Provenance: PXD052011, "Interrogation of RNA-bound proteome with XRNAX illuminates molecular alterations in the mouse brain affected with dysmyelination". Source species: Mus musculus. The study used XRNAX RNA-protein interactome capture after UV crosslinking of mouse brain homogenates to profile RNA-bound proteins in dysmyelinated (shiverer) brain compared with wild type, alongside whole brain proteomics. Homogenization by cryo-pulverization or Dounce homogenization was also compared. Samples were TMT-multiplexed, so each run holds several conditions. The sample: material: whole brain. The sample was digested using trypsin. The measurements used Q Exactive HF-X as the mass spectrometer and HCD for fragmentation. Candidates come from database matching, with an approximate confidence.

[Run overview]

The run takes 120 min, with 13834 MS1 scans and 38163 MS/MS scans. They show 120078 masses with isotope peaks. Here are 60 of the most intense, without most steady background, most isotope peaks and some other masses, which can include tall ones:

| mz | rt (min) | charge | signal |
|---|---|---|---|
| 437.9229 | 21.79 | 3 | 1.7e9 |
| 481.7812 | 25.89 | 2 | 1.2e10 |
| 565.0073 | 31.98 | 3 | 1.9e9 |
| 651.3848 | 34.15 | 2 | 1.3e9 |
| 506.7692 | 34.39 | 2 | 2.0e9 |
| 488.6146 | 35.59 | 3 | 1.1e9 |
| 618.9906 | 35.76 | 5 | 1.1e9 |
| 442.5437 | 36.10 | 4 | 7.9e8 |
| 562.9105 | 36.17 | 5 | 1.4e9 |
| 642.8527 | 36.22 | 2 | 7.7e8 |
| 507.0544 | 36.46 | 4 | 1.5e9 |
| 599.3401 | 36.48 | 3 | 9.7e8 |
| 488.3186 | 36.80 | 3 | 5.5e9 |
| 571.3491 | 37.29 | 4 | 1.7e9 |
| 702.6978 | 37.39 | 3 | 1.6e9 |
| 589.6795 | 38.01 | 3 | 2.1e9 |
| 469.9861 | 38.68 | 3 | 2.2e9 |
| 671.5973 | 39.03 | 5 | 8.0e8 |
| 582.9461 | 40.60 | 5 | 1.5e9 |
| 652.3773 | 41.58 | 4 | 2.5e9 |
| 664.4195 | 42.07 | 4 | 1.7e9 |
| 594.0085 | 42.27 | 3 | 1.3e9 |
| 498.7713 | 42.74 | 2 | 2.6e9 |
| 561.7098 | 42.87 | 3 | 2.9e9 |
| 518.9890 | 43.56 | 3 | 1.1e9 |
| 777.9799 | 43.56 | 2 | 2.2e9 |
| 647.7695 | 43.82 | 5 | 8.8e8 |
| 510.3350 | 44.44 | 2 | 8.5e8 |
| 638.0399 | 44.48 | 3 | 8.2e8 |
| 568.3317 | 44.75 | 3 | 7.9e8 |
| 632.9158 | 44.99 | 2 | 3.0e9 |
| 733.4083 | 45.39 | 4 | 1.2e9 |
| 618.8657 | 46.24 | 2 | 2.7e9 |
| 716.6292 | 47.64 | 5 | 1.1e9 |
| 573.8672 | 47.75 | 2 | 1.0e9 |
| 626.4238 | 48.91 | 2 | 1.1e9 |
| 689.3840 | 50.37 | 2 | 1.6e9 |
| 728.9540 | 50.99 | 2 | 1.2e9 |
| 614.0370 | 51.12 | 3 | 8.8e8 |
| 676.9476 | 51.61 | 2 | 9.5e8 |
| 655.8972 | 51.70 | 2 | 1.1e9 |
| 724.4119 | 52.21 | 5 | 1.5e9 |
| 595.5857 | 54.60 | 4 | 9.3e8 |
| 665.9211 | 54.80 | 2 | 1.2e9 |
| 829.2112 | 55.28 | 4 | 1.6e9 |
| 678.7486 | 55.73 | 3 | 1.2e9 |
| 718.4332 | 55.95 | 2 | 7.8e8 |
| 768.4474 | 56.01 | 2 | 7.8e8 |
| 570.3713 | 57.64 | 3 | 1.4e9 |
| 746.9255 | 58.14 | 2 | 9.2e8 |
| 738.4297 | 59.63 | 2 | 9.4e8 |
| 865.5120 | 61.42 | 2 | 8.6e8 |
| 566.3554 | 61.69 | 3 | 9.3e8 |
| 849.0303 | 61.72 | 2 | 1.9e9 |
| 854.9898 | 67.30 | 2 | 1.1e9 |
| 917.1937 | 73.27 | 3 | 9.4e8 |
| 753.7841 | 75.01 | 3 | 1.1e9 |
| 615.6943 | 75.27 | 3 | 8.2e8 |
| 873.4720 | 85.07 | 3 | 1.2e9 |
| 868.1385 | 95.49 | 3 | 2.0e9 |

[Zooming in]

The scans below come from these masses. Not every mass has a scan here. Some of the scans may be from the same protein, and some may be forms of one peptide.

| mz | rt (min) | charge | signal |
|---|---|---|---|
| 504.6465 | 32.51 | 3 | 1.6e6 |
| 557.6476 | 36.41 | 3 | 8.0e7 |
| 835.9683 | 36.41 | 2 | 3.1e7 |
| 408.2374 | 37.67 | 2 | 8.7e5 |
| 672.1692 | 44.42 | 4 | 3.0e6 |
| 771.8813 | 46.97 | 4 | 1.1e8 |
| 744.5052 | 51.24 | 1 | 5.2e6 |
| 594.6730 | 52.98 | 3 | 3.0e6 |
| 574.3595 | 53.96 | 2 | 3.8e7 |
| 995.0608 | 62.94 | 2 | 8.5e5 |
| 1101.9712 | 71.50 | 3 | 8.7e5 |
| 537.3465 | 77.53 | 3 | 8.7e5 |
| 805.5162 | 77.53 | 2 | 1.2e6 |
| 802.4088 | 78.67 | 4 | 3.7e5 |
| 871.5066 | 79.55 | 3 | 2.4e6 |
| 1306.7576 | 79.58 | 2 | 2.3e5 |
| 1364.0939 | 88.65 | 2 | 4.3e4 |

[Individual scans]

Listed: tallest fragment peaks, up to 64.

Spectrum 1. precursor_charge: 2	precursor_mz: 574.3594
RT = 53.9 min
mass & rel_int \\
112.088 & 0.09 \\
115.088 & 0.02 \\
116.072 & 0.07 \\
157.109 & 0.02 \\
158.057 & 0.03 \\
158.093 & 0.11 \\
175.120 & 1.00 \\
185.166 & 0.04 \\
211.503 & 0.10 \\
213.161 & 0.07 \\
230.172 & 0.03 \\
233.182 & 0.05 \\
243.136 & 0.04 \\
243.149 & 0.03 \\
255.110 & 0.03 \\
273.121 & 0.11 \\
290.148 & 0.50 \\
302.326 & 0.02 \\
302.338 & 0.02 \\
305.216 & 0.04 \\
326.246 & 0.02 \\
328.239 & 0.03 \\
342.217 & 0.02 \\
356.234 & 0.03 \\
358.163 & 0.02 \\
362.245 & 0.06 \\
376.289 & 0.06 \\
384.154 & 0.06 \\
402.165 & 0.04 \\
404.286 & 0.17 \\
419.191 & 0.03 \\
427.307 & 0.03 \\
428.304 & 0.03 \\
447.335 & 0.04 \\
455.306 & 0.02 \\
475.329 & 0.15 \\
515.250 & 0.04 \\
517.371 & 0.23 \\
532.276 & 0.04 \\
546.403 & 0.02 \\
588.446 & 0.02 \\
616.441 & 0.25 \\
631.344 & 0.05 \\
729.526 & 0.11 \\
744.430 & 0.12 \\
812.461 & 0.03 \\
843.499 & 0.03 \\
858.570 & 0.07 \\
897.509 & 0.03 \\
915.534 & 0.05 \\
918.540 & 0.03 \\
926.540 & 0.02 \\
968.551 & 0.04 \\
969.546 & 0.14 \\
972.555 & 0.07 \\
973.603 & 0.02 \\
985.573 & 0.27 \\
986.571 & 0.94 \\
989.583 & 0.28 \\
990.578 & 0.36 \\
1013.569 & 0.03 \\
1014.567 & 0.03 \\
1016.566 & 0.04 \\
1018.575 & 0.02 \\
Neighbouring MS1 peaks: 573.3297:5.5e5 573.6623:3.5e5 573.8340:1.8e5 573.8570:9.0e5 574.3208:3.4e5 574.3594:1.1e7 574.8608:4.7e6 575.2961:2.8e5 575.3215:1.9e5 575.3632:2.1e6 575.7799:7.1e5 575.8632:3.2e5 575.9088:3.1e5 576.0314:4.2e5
Sequence: [TMTpro]-VLVLEDR
Est. probability: 0.99
Could also be: none
Source protein: Microtubule-associated protein 1A (Map1a, Q9QYR6)
Assignments: 112.088 is imm. R-NH3, 157.109 is y1-H2O, 158.093 is y1-NH3, 175.120 is y1, 185.166 is internal-LV-CO, 213.161 is internal-LV, 243.136 is internal-LE, 273.121 is y2-NH3, 290.148 is y2, 305.216 is whole tag, 326.246 is internal-LVL, 358.163 is internal-LED, 376.289 is a1, 402.165 is y3-NH3, 404.286 is b1, 419.191 is y3, 515.250 is y4-NH3, 517.371 is b2, 532.276 is y4, 588.446 is a3, 616.441 is b3, 631.344 is y5, 729.526 is b4, 744.430 is y6, 858.570 is b5, 973.603 is b6

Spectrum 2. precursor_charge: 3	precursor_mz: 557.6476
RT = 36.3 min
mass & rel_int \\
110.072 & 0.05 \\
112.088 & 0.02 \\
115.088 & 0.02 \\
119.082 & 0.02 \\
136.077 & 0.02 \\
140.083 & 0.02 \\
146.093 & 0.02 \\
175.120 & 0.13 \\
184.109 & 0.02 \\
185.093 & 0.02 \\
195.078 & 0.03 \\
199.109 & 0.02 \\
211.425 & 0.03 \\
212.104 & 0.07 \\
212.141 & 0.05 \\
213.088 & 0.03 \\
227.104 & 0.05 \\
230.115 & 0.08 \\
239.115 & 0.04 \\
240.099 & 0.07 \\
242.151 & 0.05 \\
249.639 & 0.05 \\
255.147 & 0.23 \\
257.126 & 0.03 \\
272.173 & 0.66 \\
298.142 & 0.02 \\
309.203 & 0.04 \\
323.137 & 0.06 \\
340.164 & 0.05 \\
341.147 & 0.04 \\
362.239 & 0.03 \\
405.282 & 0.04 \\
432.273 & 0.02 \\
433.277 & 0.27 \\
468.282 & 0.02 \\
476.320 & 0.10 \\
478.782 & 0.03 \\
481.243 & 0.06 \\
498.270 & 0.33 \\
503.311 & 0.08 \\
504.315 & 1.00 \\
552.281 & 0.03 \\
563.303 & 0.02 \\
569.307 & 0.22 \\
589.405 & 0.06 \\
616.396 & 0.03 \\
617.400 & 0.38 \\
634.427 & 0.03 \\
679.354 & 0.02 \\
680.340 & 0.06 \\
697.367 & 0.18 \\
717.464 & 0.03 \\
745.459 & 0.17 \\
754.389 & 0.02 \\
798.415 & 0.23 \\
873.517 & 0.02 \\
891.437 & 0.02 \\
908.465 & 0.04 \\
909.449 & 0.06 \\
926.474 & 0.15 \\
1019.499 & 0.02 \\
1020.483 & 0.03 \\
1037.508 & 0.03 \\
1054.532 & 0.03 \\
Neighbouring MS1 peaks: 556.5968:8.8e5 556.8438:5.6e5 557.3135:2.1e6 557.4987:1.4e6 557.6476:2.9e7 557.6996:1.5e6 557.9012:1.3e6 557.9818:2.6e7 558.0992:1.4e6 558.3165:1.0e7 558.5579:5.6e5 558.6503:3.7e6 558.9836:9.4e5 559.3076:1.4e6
Sequence: [TMTpro]-GAALQQTQAPEPR
Est. probability: 0.99
Could also be: none
Source protein: Microtubule-associated protein 1A (Map1a, Q9QYR6)
Assignments: 112.088 is imm. R-NH3, 175.120 is y1, 199.109 is internal-PE-CO, 212.104 is internal-QT-H2O, 227.104 is internal-PE, 230.115 is internal-QT, 242.151 is internal-LQ, 249.639 is y4++, 255.147 is y2-NH3, 257.126 is internal-QQ, 272.173 is y2, 298.142 is internal-APE, 362.239 is b1, 405.282 is a2, 433.277 is b2, 476.320 is a3, 481.243 is y4-NH3, 498.270 is y4, 504.315 is b3, 552.281 is y5-NH3, 569.307 is y5, 589.405 is a4, 617.400 is b4, 679.354 is y6-H2O, 680.340 is y6-NH3, 697.367 is y6, 717.464 is a5, 745.459 is b5, 798.415 is y7, 873.517 is b6, 908.465 is y8-H2O, 909.449 is y8-NH3, 926.474 is y8, 1037.508 is y9-NH3, 1054.532 is y9

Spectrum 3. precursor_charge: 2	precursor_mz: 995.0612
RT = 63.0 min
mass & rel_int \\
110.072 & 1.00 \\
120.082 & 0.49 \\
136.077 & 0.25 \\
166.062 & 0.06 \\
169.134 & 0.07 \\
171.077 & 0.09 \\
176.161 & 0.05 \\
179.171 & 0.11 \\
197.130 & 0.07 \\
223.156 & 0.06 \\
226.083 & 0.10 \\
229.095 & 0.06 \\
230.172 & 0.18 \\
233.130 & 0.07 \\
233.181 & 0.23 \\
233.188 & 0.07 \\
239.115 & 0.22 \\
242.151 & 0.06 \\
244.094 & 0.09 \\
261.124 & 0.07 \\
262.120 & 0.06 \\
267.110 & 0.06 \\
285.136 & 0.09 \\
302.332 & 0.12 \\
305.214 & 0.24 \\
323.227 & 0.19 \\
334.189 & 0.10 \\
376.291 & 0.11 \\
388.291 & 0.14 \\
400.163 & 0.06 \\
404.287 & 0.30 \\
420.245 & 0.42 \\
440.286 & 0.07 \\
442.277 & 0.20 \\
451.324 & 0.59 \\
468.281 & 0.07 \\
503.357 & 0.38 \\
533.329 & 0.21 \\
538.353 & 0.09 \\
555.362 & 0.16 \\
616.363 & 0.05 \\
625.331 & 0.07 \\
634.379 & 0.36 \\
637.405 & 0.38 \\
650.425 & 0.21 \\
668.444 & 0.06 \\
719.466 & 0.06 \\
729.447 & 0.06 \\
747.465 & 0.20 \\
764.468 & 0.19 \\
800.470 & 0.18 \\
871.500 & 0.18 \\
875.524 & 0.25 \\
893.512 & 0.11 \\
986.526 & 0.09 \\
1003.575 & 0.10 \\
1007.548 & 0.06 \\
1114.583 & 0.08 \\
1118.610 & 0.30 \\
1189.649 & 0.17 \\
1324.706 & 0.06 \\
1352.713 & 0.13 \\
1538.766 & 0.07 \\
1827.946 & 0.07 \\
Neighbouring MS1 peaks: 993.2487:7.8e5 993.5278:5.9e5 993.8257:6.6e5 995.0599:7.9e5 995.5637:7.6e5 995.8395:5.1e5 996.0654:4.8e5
Sequence: [TMTpro]-DITLQQDAYWK[TMTpro]
Est. probability: 0.99
Could also be: none
Source protein: Microtubule-associated protein 1A (Map1a, Q9QYR6)
Assignments: 136.077 is imm. Y, 420.245 is b1, 451.324 is y1, 533.329 is b2, 616.363 is b3-H2O, 634.379 is b3, 637.405 is y2, 719.466 is a4, 729.447 is b4-H2O, 747.465 is b4, 800.470 is y3, 871.500 is y4, 875.524 is b5, 986.526 is y5, 1003.575 is b6, 1118.610 is b7, 1189.649 is b8, 1352.713 is b9

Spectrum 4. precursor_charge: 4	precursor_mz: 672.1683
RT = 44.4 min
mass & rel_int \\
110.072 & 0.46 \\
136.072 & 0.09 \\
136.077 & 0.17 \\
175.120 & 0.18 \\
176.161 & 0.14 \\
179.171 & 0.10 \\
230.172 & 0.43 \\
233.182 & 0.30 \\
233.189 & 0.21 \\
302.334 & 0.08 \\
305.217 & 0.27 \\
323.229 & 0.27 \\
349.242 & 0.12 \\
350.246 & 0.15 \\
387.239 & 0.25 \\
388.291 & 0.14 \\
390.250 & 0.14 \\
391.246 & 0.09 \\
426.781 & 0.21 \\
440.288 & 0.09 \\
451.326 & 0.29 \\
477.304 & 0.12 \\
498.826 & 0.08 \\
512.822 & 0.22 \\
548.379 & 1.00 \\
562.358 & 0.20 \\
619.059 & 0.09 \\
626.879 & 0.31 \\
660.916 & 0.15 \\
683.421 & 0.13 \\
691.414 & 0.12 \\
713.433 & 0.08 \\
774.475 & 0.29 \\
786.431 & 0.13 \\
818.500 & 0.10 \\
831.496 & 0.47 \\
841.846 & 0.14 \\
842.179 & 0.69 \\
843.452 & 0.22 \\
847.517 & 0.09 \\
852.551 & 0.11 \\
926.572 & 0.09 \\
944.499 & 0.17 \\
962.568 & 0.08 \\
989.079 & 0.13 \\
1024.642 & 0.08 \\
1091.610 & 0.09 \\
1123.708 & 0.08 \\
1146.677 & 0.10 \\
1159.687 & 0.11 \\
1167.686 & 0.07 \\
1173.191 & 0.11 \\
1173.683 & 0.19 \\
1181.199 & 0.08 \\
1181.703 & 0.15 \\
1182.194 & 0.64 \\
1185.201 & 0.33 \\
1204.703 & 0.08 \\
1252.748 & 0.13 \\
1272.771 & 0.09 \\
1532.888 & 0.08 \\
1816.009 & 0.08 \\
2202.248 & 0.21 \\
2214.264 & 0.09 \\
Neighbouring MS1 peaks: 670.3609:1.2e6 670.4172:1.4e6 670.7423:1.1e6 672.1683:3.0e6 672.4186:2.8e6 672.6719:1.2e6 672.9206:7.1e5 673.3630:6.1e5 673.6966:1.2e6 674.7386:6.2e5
Sequence: [TMTpro]-K[TMTpro]DTAVELGK[TMTpro]GPEPK[TMTpro]
Est. probability: 0.99
Could also be: none
Source protein: Microtubule-associated protein 1A (Map1a, Q9QYR6)
Assignments: 305.217 is whole tag, 426.781 is b2++, 451.326 is y1, 477.304 is b3++, 512.822 is b4++, 548.379 is y2, 562.358 is b5++, 619.059 is b9+++, 626.879 is b6++, 660.916 is y7++, 683.421 is b7++, 713.433 is b12+++, 774.475 is y4, 831.496 is y5, 852.551 is b2, 1024.642 is b4, 1123.708 is b5, 1252.748 is b6

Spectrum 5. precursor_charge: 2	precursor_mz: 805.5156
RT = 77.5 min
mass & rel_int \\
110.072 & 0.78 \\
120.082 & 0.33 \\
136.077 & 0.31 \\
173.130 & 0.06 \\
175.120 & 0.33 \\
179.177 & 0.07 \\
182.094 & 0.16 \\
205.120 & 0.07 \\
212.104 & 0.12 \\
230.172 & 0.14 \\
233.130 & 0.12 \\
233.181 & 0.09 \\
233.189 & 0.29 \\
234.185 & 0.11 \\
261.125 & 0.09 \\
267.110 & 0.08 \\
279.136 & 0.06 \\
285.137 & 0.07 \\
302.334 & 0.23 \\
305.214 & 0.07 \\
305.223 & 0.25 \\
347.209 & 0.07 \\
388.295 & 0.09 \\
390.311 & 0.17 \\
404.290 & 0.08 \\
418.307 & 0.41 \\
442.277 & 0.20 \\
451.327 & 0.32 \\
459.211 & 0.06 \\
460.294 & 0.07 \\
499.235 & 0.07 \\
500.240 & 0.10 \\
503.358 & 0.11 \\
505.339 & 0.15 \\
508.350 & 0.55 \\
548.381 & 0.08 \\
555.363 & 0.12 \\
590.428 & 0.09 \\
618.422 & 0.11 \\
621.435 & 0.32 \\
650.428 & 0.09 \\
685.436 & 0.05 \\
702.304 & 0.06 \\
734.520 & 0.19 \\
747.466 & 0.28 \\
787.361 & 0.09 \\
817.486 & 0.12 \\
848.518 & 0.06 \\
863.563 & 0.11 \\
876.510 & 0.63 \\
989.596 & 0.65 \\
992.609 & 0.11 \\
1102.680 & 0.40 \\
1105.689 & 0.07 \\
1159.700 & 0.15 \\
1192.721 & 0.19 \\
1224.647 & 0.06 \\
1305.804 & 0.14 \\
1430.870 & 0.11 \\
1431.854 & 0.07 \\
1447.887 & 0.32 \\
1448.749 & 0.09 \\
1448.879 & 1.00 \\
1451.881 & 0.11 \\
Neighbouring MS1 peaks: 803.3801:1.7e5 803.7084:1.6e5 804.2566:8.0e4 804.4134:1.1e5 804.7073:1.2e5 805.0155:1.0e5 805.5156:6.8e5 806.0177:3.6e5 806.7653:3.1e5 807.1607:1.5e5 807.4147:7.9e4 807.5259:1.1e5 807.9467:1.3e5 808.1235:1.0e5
Sequence: [TMTpro]-LSLEELLGK[TMTpro]
Est. probability: 0.99
Could also be: none
Source protein: Inactive dipeptidyl peptidase 10 (Dpp10, Q6NXK7)
Assignments: 390.311 is a1, 418.307 is b1, 451.327 is y1, 459.211 is internal-SLEE, 505.339 is b2, 508.350 is y2, 590.428 is a3, 618.422 is b3, 621.435 is y3, 734.520 is y4, 747.466 is b4, 848.518 is a5, 863.563 is y5, 876.510 is b5, 989.596 is b6, 992.609 is y6, 1102.680 is b7, 1105.689 is y7, 1159.700 is b8, 1192.721 is y8

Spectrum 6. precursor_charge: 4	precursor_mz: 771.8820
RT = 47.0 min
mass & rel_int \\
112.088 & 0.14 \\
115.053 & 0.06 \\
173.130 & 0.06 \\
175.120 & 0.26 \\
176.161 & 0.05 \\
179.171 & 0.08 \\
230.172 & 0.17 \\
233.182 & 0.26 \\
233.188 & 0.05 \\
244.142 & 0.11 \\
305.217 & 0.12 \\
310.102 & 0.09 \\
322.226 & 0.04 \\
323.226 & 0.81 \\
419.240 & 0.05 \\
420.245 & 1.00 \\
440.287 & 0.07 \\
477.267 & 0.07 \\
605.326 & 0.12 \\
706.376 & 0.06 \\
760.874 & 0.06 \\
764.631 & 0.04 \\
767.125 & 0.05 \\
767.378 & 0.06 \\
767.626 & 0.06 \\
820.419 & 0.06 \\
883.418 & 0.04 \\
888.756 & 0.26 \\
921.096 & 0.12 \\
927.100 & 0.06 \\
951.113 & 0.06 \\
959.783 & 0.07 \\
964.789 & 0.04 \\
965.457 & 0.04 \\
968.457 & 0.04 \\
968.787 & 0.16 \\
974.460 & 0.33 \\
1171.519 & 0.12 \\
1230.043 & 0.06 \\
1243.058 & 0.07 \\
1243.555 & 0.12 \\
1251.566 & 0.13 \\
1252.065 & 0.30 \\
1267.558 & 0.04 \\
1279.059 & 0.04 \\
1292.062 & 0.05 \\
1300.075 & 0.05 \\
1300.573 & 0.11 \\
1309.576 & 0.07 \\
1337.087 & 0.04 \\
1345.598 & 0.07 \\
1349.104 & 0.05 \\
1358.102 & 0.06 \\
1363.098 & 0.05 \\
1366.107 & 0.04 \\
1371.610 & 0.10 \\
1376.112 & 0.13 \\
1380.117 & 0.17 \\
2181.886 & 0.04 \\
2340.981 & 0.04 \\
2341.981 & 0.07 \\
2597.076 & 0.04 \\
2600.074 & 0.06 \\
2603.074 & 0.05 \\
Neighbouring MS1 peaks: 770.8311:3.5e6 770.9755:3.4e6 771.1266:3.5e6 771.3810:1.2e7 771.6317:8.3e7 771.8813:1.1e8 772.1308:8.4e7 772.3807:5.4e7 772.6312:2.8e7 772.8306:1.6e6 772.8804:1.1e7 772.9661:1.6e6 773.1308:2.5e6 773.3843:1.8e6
Sequence: unidentified

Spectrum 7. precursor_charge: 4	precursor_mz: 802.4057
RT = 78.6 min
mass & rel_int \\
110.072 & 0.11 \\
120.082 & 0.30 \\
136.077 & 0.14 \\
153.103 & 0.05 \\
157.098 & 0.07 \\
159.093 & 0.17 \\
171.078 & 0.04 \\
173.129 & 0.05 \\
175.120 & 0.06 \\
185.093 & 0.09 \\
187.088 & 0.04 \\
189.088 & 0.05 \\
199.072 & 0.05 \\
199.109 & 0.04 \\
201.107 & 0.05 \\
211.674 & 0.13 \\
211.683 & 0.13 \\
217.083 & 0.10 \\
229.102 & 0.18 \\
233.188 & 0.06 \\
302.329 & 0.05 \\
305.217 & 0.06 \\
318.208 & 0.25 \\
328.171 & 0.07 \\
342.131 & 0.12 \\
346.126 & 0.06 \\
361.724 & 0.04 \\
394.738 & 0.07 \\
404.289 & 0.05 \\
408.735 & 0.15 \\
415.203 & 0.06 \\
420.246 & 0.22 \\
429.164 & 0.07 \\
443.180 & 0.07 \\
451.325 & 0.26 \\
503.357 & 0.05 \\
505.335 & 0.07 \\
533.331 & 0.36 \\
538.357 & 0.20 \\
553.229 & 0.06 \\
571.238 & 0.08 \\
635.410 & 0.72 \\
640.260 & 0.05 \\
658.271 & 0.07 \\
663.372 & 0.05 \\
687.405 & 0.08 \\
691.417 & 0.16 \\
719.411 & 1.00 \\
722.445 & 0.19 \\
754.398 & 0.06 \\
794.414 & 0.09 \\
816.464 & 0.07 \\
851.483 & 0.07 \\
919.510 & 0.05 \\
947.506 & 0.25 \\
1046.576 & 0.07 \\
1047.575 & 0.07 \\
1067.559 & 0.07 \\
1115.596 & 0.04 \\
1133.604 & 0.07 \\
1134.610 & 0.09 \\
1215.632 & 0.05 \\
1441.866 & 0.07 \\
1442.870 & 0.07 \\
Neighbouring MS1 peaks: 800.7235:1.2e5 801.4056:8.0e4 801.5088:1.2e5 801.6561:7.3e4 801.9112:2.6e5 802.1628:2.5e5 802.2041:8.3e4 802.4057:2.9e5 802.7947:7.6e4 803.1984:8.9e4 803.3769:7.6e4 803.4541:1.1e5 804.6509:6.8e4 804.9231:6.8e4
Sequence: [TMTpro]-DLWPMVSPEDTQSLSFSEESPSK[TMTpro] selected as M+2
Est. probability: 0.50
Could also be: [TMTpro]-DLWPMVSPEDTQ[Deamidated]SLSFSEESPSK[TMTpro] selected as M+1, 0.50
Source protein: Microtubule-associated protein 1A (Map1a, Q9QYR6)
Assignments under the best match: 120.082 is imm. F, 157.098 is internal-SP-CO, 159.093 is imm. W, 185.093 is internal-SP, 189.088 is internal-DT-CO, 199.072 is internal-DT-H2O, 201.107 is internal-PM-CO, 217.083 is internal-DT, 229.102 is internal-PM, 305.217 is whole tag, 318.208 is y3++, 328.171 is internal-PMV, 342.131 is internal-PED, 346.126 is internal-EDT, 361.724 is y4++, 415.203 is internal-PMVS, 420.246 is b1, 429.164 is internal-SPED, 443.180 is internal-PEDT, 451.325 is y1, 505.335 is a2, 533.331 is b2, 538.357 is y2, 571.238 is internal-PEDTQ, 635.410 is y3, 658.271 is internal-PEDTQS, 691.417 is a3, 719.411 is b3, 722.445 is y4, 816.464 is b4, 851.483 is y5, 919.510 is a5, 947.506 is b5, 1046.576 is b6, 1047.575 is b6 isotope, 1067.559 is y7, 1115.596 is b7-H2O, 1133.604 is b7, 1134.610 is b7 isotope

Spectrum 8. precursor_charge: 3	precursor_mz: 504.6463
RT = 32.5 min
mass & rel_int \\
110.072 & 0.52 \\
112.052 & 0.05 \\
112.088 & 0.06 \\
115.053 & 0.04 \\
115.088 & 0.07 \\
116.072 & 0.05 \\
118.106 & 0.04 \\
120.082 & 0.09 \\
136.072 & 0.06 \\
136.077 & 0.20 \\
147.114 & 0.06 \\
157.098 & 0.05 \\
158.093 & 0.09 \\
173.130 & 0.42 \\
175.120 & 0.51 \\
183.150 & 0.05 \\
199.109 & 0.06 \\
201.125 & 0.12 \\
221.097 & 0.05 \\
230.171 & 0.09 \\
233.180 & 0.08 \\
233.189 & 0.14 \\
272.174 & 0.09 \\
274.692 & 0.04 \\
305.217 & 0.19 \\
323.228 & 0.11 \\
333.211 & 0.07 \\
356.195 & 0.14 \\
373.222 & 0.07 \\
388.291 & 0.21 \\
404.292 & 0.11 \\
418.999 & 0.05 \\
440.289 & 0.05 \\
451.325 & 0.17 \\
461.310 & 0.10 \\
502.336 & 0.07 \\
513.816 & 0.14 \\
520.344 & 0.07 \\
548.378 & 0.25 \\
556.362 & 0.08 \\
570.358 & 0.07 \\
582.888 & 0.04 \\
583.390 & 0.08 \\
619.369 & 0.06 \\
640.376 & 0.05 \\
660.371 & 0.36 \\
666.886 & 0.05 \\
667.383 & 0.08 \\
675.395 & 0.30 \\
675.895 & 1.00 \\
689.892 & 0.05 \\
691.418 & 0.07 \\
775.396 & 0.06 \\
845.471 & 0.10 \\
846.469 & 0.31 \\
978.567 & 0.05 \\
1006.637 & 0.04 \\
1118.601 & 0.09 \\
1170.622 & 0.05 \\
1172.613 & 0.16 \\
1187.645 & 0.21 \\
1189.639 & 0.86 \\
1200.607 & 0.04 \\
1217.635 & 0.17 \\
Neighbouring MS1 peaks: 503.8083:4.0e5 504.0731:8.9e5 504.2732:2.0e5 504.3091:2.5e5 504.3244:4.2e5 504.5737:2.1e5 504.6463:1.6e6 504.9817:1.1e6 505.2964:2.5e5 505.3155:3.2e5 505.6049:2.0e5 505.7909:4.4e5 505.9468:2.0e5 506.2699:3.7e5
Sequence: [TMTpro]-K[TMTpro]DSSLPTR
Est. probability: 0.98
Could also be: none
Source protein: Protein PRRC2C (Prrc2c, Q3TLH4)
Assignments: 112.088 is imm. R-NH3, 158.093 is y1-NH3, 175.120 is y1, 305.217 is whole tag, 356.195 is y3-NH3, 373.222 is y3, 513.816 is b4++, 570.358 is b5++, 660.371 is y6, 775.396 is y7

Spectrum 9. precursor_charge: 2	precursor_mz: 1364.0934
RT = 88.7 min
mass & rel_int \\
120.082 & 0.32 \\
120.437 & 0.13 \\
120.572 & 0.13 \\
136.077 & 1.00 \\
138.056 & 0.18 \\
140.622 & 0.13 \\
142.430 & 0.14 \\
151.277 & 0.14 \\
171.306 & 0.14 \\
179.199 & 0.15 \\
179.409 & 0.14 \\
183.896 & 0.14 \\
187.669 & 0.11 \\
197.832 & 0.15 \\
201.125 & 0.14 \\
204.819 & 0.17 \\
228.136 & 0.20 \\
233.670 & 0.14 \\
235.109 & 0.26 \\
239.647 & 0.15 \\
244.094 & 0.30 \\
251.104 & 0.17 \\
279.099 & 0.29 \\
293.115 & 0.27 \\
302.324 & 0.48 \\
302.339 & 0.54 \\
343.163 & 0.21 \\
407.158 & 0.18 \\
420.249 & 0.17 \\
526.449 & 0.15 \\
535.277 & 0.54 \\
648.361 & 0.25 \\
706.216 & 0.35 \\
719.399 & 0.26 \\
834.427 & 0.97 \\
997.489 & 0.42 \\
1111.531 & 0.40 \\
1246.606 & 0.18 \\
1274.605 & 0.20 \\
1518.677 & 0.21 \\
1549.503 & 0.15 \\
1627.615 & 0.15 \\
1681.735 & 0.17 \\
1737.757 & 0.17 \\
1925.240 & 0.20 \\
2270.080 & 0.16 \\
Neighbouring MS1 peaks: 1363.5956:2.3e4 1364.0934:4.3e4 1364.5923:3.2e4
Sequence: [TMTpro]-DDLADYGGYEGGYVQDYEDFM selected as M+1
Est. probability: 0.90
Could also be: none
Source protein: Eukaryotic translation initiation factor 3 subunit J-A (Eif3j1, Q3UGC7) (or a close relative)
Assignments: 120.082 is imm. F, 136.077 is imm. Y, 244.094 is internal-EGG, 343.163 is internal-VQD, 420.249 is b1, 535.277 is b2, 648.361 is b3, 719.399 is b4, 834.427 is b5, 997.489 is b6, 1111.531 is b8, 1246.606 is a9, 1274.605 is b9

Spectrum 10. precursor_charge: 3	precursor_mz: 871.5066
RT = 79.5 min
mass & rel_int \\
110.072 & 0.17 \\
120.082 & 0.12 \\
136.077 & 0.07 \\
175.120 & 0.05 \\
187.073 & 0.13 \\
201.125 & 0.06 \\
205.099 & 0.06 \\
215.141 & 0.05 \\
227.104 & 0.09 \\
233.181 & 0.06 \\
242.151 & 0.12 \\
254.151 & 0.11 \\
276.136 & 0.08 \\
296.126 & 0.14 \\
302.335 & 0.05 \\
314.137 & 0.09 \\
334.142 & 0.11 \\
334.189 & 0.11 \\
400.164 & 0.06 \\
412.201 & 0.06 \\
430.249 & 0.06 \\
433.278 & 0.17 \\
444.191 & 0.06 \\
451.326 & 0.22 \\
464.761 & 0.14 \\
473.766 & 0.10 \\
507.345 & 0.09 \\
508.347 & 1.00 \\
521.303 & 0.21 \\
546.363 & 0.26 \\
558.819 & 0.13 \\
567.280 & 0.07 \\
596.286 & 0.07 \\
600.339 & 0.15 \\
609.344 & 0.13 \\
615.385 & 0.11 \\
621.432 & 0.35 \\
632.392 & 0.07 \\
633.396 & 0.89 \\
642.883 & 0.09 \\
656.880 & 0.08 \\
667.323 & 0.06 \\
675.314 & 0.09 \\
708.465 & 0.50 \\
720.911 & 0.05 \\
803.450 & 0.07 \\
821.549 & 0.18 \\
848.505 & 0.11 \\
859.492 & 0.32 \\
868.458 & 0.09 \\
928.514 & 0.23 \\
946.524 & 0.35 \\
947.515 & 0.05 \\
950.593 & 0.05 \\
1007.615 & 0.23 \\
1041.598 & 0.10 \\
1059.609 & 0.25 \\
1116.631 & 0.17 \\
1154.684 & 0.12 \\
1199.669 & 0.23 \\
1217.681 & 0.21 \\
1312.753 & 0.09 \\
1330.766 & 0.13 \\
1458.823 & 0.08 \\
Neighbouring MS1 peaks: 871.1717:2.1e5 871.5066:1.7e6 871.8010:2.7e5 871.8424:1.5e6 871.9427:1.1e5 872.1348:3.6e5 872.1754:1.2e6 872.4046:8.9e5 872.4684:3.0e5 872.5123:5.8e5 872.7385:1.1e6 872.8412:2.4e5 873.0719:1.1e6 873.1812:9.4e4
Sequence: [TMTpro]-QLSPESLGTLQFGELSLGK[TMTpro]
Est. probability: 0.99
Could also be: none
Source protein: Microtubule-associated protein 1A (Map1a, Q9QYR6)
Assignments: 120.082 is imm. F, 187.073 is internal-GE, 201.125 is internal-LS, 205.099 is internal-FG, 215.141 is internal-TL, 227.104 is internal-PE, 242.151 is internal-LQ, 276.136 is internal-QF, 296.126 is internal-SPE-H2O, 314.137 is internal-SPE, 334.142 is internal-FGE, 433.278 is b1, 451.326 is y1, 508.347 is y2, 546.363 is b2, 615.385 is b3-H2O, 621.432 is y3, 633.396 is b3, 708.465 is y4, 821.549 is y5, 859.492 is b5, 928.514 is b6-H2O, 946.524 is b6, 950.593 is y6, 1007.615 is y7, 1041.598 is b7-H2O, 1059.609 is b7, 1116.631 is b8, 1154.684 is y8, 1199.669 is b9-H2O, 1217.681 is b9, 1312.753 is b10-H2O, 1330.766 is b10, 1458.823 is b11

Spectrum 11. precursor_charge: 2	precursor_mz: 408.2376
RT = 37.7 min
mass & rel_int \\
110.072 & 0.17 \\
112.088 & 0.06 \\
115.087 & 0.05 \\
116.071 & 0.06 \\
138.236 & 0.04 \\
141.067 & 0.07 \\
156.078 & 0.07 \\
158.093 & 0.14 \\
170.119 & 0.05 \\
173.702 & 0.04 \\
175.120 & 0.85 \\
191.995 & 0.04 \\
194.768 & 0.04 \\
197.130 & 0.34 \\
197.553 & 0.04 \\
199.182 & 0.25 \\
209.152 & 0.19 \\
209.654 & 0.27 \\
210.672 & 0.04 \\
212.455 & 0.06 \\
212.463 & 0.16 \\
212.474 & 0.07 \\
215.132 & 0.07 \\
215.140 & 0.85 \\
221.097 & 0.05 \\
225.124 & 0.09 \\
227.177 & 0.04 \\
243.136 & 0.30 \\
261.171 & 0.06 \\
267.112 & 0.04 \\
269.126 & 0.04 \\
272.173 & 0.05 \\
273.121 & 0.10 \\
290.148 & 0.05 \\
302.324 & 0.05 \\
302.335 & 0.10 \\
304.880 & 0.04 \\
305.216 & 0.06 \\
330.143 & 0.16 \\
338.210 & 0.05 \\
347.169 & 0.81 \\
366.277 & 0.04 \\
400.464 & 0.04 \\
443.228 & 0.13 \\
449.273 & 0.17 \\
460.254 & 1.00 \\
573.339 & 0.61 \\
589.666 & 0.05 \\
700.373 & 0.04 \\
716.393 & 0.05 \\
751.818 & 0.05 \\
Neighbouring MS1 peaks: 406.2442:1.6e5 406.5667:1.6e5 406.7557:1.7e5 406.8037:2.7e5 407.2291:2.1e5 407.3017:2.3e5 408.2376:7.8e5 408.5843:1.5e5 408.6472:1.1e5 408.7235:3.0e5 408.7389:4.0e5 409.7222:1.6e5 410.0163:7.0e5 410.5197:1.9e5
Sequence: [Acetyl]-SILTSPR
Est. probability: 0.45
Could also be: none
Source protein: Cilia- and flagella-associated protein 61 (Cfap61, Q8CEL2), if the peptide is right
Assignments: 112.088 is imm. R-NH3, 158.093 is y1-NH3, 175.120 is y1, 199.182 is internal-IL-CO, 215.140 is a2, 225.124 is b2-H2O, 227.177 is internal-IL, 243.136 is b2, 272.173 is y2, 338.210 is b3-H2O, 443.228 is y4-NH3, 460.254 is y4, 573.339 is y5

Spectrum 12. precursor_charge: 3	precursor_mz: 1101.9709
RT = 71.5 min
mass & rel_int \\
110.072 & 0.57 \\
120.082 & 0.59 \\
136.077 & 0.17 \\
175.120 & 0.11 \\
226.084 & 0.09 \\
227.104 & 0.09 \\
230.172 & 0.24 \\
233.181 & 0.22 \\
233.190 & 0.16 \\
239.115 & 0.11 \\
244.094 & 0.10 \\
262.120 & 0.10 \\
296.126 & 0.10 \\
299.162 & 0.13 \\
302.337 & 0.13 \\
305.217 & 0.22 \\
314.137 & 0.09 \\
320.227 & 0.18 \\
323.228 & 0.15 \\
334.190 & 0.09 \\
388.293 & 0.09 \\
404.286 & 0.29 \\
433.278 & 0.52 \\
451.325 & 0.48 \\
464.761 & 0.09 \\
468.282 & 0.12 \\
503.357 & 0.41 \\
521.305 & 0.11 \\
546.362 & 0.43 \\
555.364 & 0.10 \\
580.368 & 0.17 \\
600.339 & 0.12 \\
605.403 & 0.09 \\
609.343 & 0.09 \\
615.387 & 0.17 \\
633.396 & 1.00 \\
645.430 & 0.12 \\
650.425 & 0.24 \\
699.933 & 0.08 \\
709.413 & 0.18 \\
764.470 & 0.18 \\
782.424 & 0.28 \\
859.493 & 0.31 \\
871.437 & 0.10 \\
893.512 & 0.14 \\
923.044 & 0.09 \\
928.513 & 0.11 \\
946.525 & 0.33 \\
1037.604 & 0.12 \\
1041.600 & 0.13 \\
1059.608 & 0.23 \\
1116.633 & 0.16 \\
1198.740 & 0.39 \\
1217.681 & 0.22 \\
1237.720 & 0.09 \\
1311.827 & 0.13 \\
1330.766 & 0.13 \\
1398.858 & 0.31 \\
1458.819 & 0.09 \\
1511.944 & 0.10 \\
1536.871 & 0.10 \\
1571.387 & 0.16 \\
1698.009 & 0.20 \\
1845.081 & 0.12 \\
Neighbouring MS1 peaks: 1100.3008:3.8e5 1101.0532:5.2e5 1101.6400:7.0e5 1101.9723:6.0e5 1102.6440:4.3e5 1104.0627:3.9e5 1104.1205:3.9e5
Sequence: [TMTpro]-QLSPESLGTLQFGELSLGK[TMTpro]EEK[TMTpro] selected as M+1
Est. probability: 0.99
Could also be: none
Source protein: Microtubule-associated protein 1A (Map1a, Q9QYR6)
Assignments: 120.082 is imm. F, 227.104 is internal-PE, 296.126 is internal-SPE-H2O, 305.217 is whole tag, 314.137 is internal-SPE, 433.278 is b1, 451.325 is y1, 546.362 is b2, 580.368 is y2, 605.403 is a3, 615.387 is b3-H2O, 633.396 is b3, 699.933 is y7++, 709.413 is y3, 859.493 is b5, 923.044 is y11++, 928.513 is b6-H2O, 946.525 is b6, 1041.600 is b7-H2O, 1059.608 is b7, 1116.633 is b8, 1198.740 is y5, 1217.681 is b9, 1311.827 is y6, 1330.766 is b10, 1398.858 is y7, 1458.819 is b11, 1511.944 is y8, 1698.009 is y10, 1845.081 is y11

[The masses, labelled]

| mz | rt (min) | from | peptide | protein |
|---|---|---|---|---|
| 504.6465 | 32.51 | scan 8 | [TMTpro]-K[TMTpro]DSSLPTR | Prrc2c |
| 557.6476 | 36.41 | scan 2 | [TMTpro]-GAALQQTQAPEPR | Map1a |
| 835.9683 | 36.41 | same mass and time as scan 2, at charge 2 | [TMTpro]-GAALQQTQAPEPR | Map1a |
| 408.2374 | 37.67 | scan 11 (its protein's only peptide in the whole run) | [Acetyl]-SILTSPR (only a guess) | Cfap61, if the peptide is right (rests on one peptide) |
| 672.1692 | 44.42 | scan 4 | [TMTpro]-K[TMTpro]DTAVELGK[TMTpro]GPEPK[TMTpro] | Map1a |
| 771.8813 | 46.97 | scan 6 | no label | - |
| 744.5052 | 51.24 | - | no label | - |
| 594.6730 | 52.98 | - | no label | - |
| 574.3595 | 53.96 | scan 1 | [TMTpro]-VLVLEDR | Map1a |
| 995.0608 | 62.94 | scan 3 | [TMTpro]-DITLQQDAYWK[TMTpro] | Map1a |
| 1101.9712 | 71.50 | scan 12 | [TMTpro]-QLSPESLGTLQFGELSLGK[TMTpro]EEK[TMTpro] selected as M+1 | Map1a |
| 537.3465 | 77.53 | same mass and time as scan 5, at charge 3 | [TMTpro]-LSLEELLGK[TMTpro] | Dpp10 |
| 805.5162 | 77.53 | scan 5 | [TMTpro]-LSLEELLGK[TMTpro] | Dpp10 |
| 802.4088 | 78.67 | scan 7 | [TMTpro]-DLWPMVSPEDTQSLSFSEESPSK[TMTpro] selected as M+2 (uncertain) | Map1a |
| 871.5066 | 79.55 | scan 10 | [TMTpro]-QLSPESLGTLQFGELSLGK[TMTpro] | Map1a |
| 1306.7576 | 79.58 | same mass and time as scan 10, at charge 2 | [TMTpro]-QLSPESLGTLQFGELSLGK[TMTpro] | Map1a |
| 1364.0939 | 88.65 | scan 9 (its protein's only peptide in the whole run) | [TMTpro]-DDLADYGGYEGGYVQDYEDFM selected as M+1 | Eif3j1 (or a close relative) (rests on one peptide) |

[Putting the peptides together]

- Scans 1, 2, 3, 4, 7, 10 and 12: 7 peptides of Microtubule-associated protein 1A (Map1a, Q9QYR6). These scans cover residues 1171-1193, 1203-1224, 1403-1416, 1438-1450, 1479-1485 and 1660-1670 of its 2776 residues.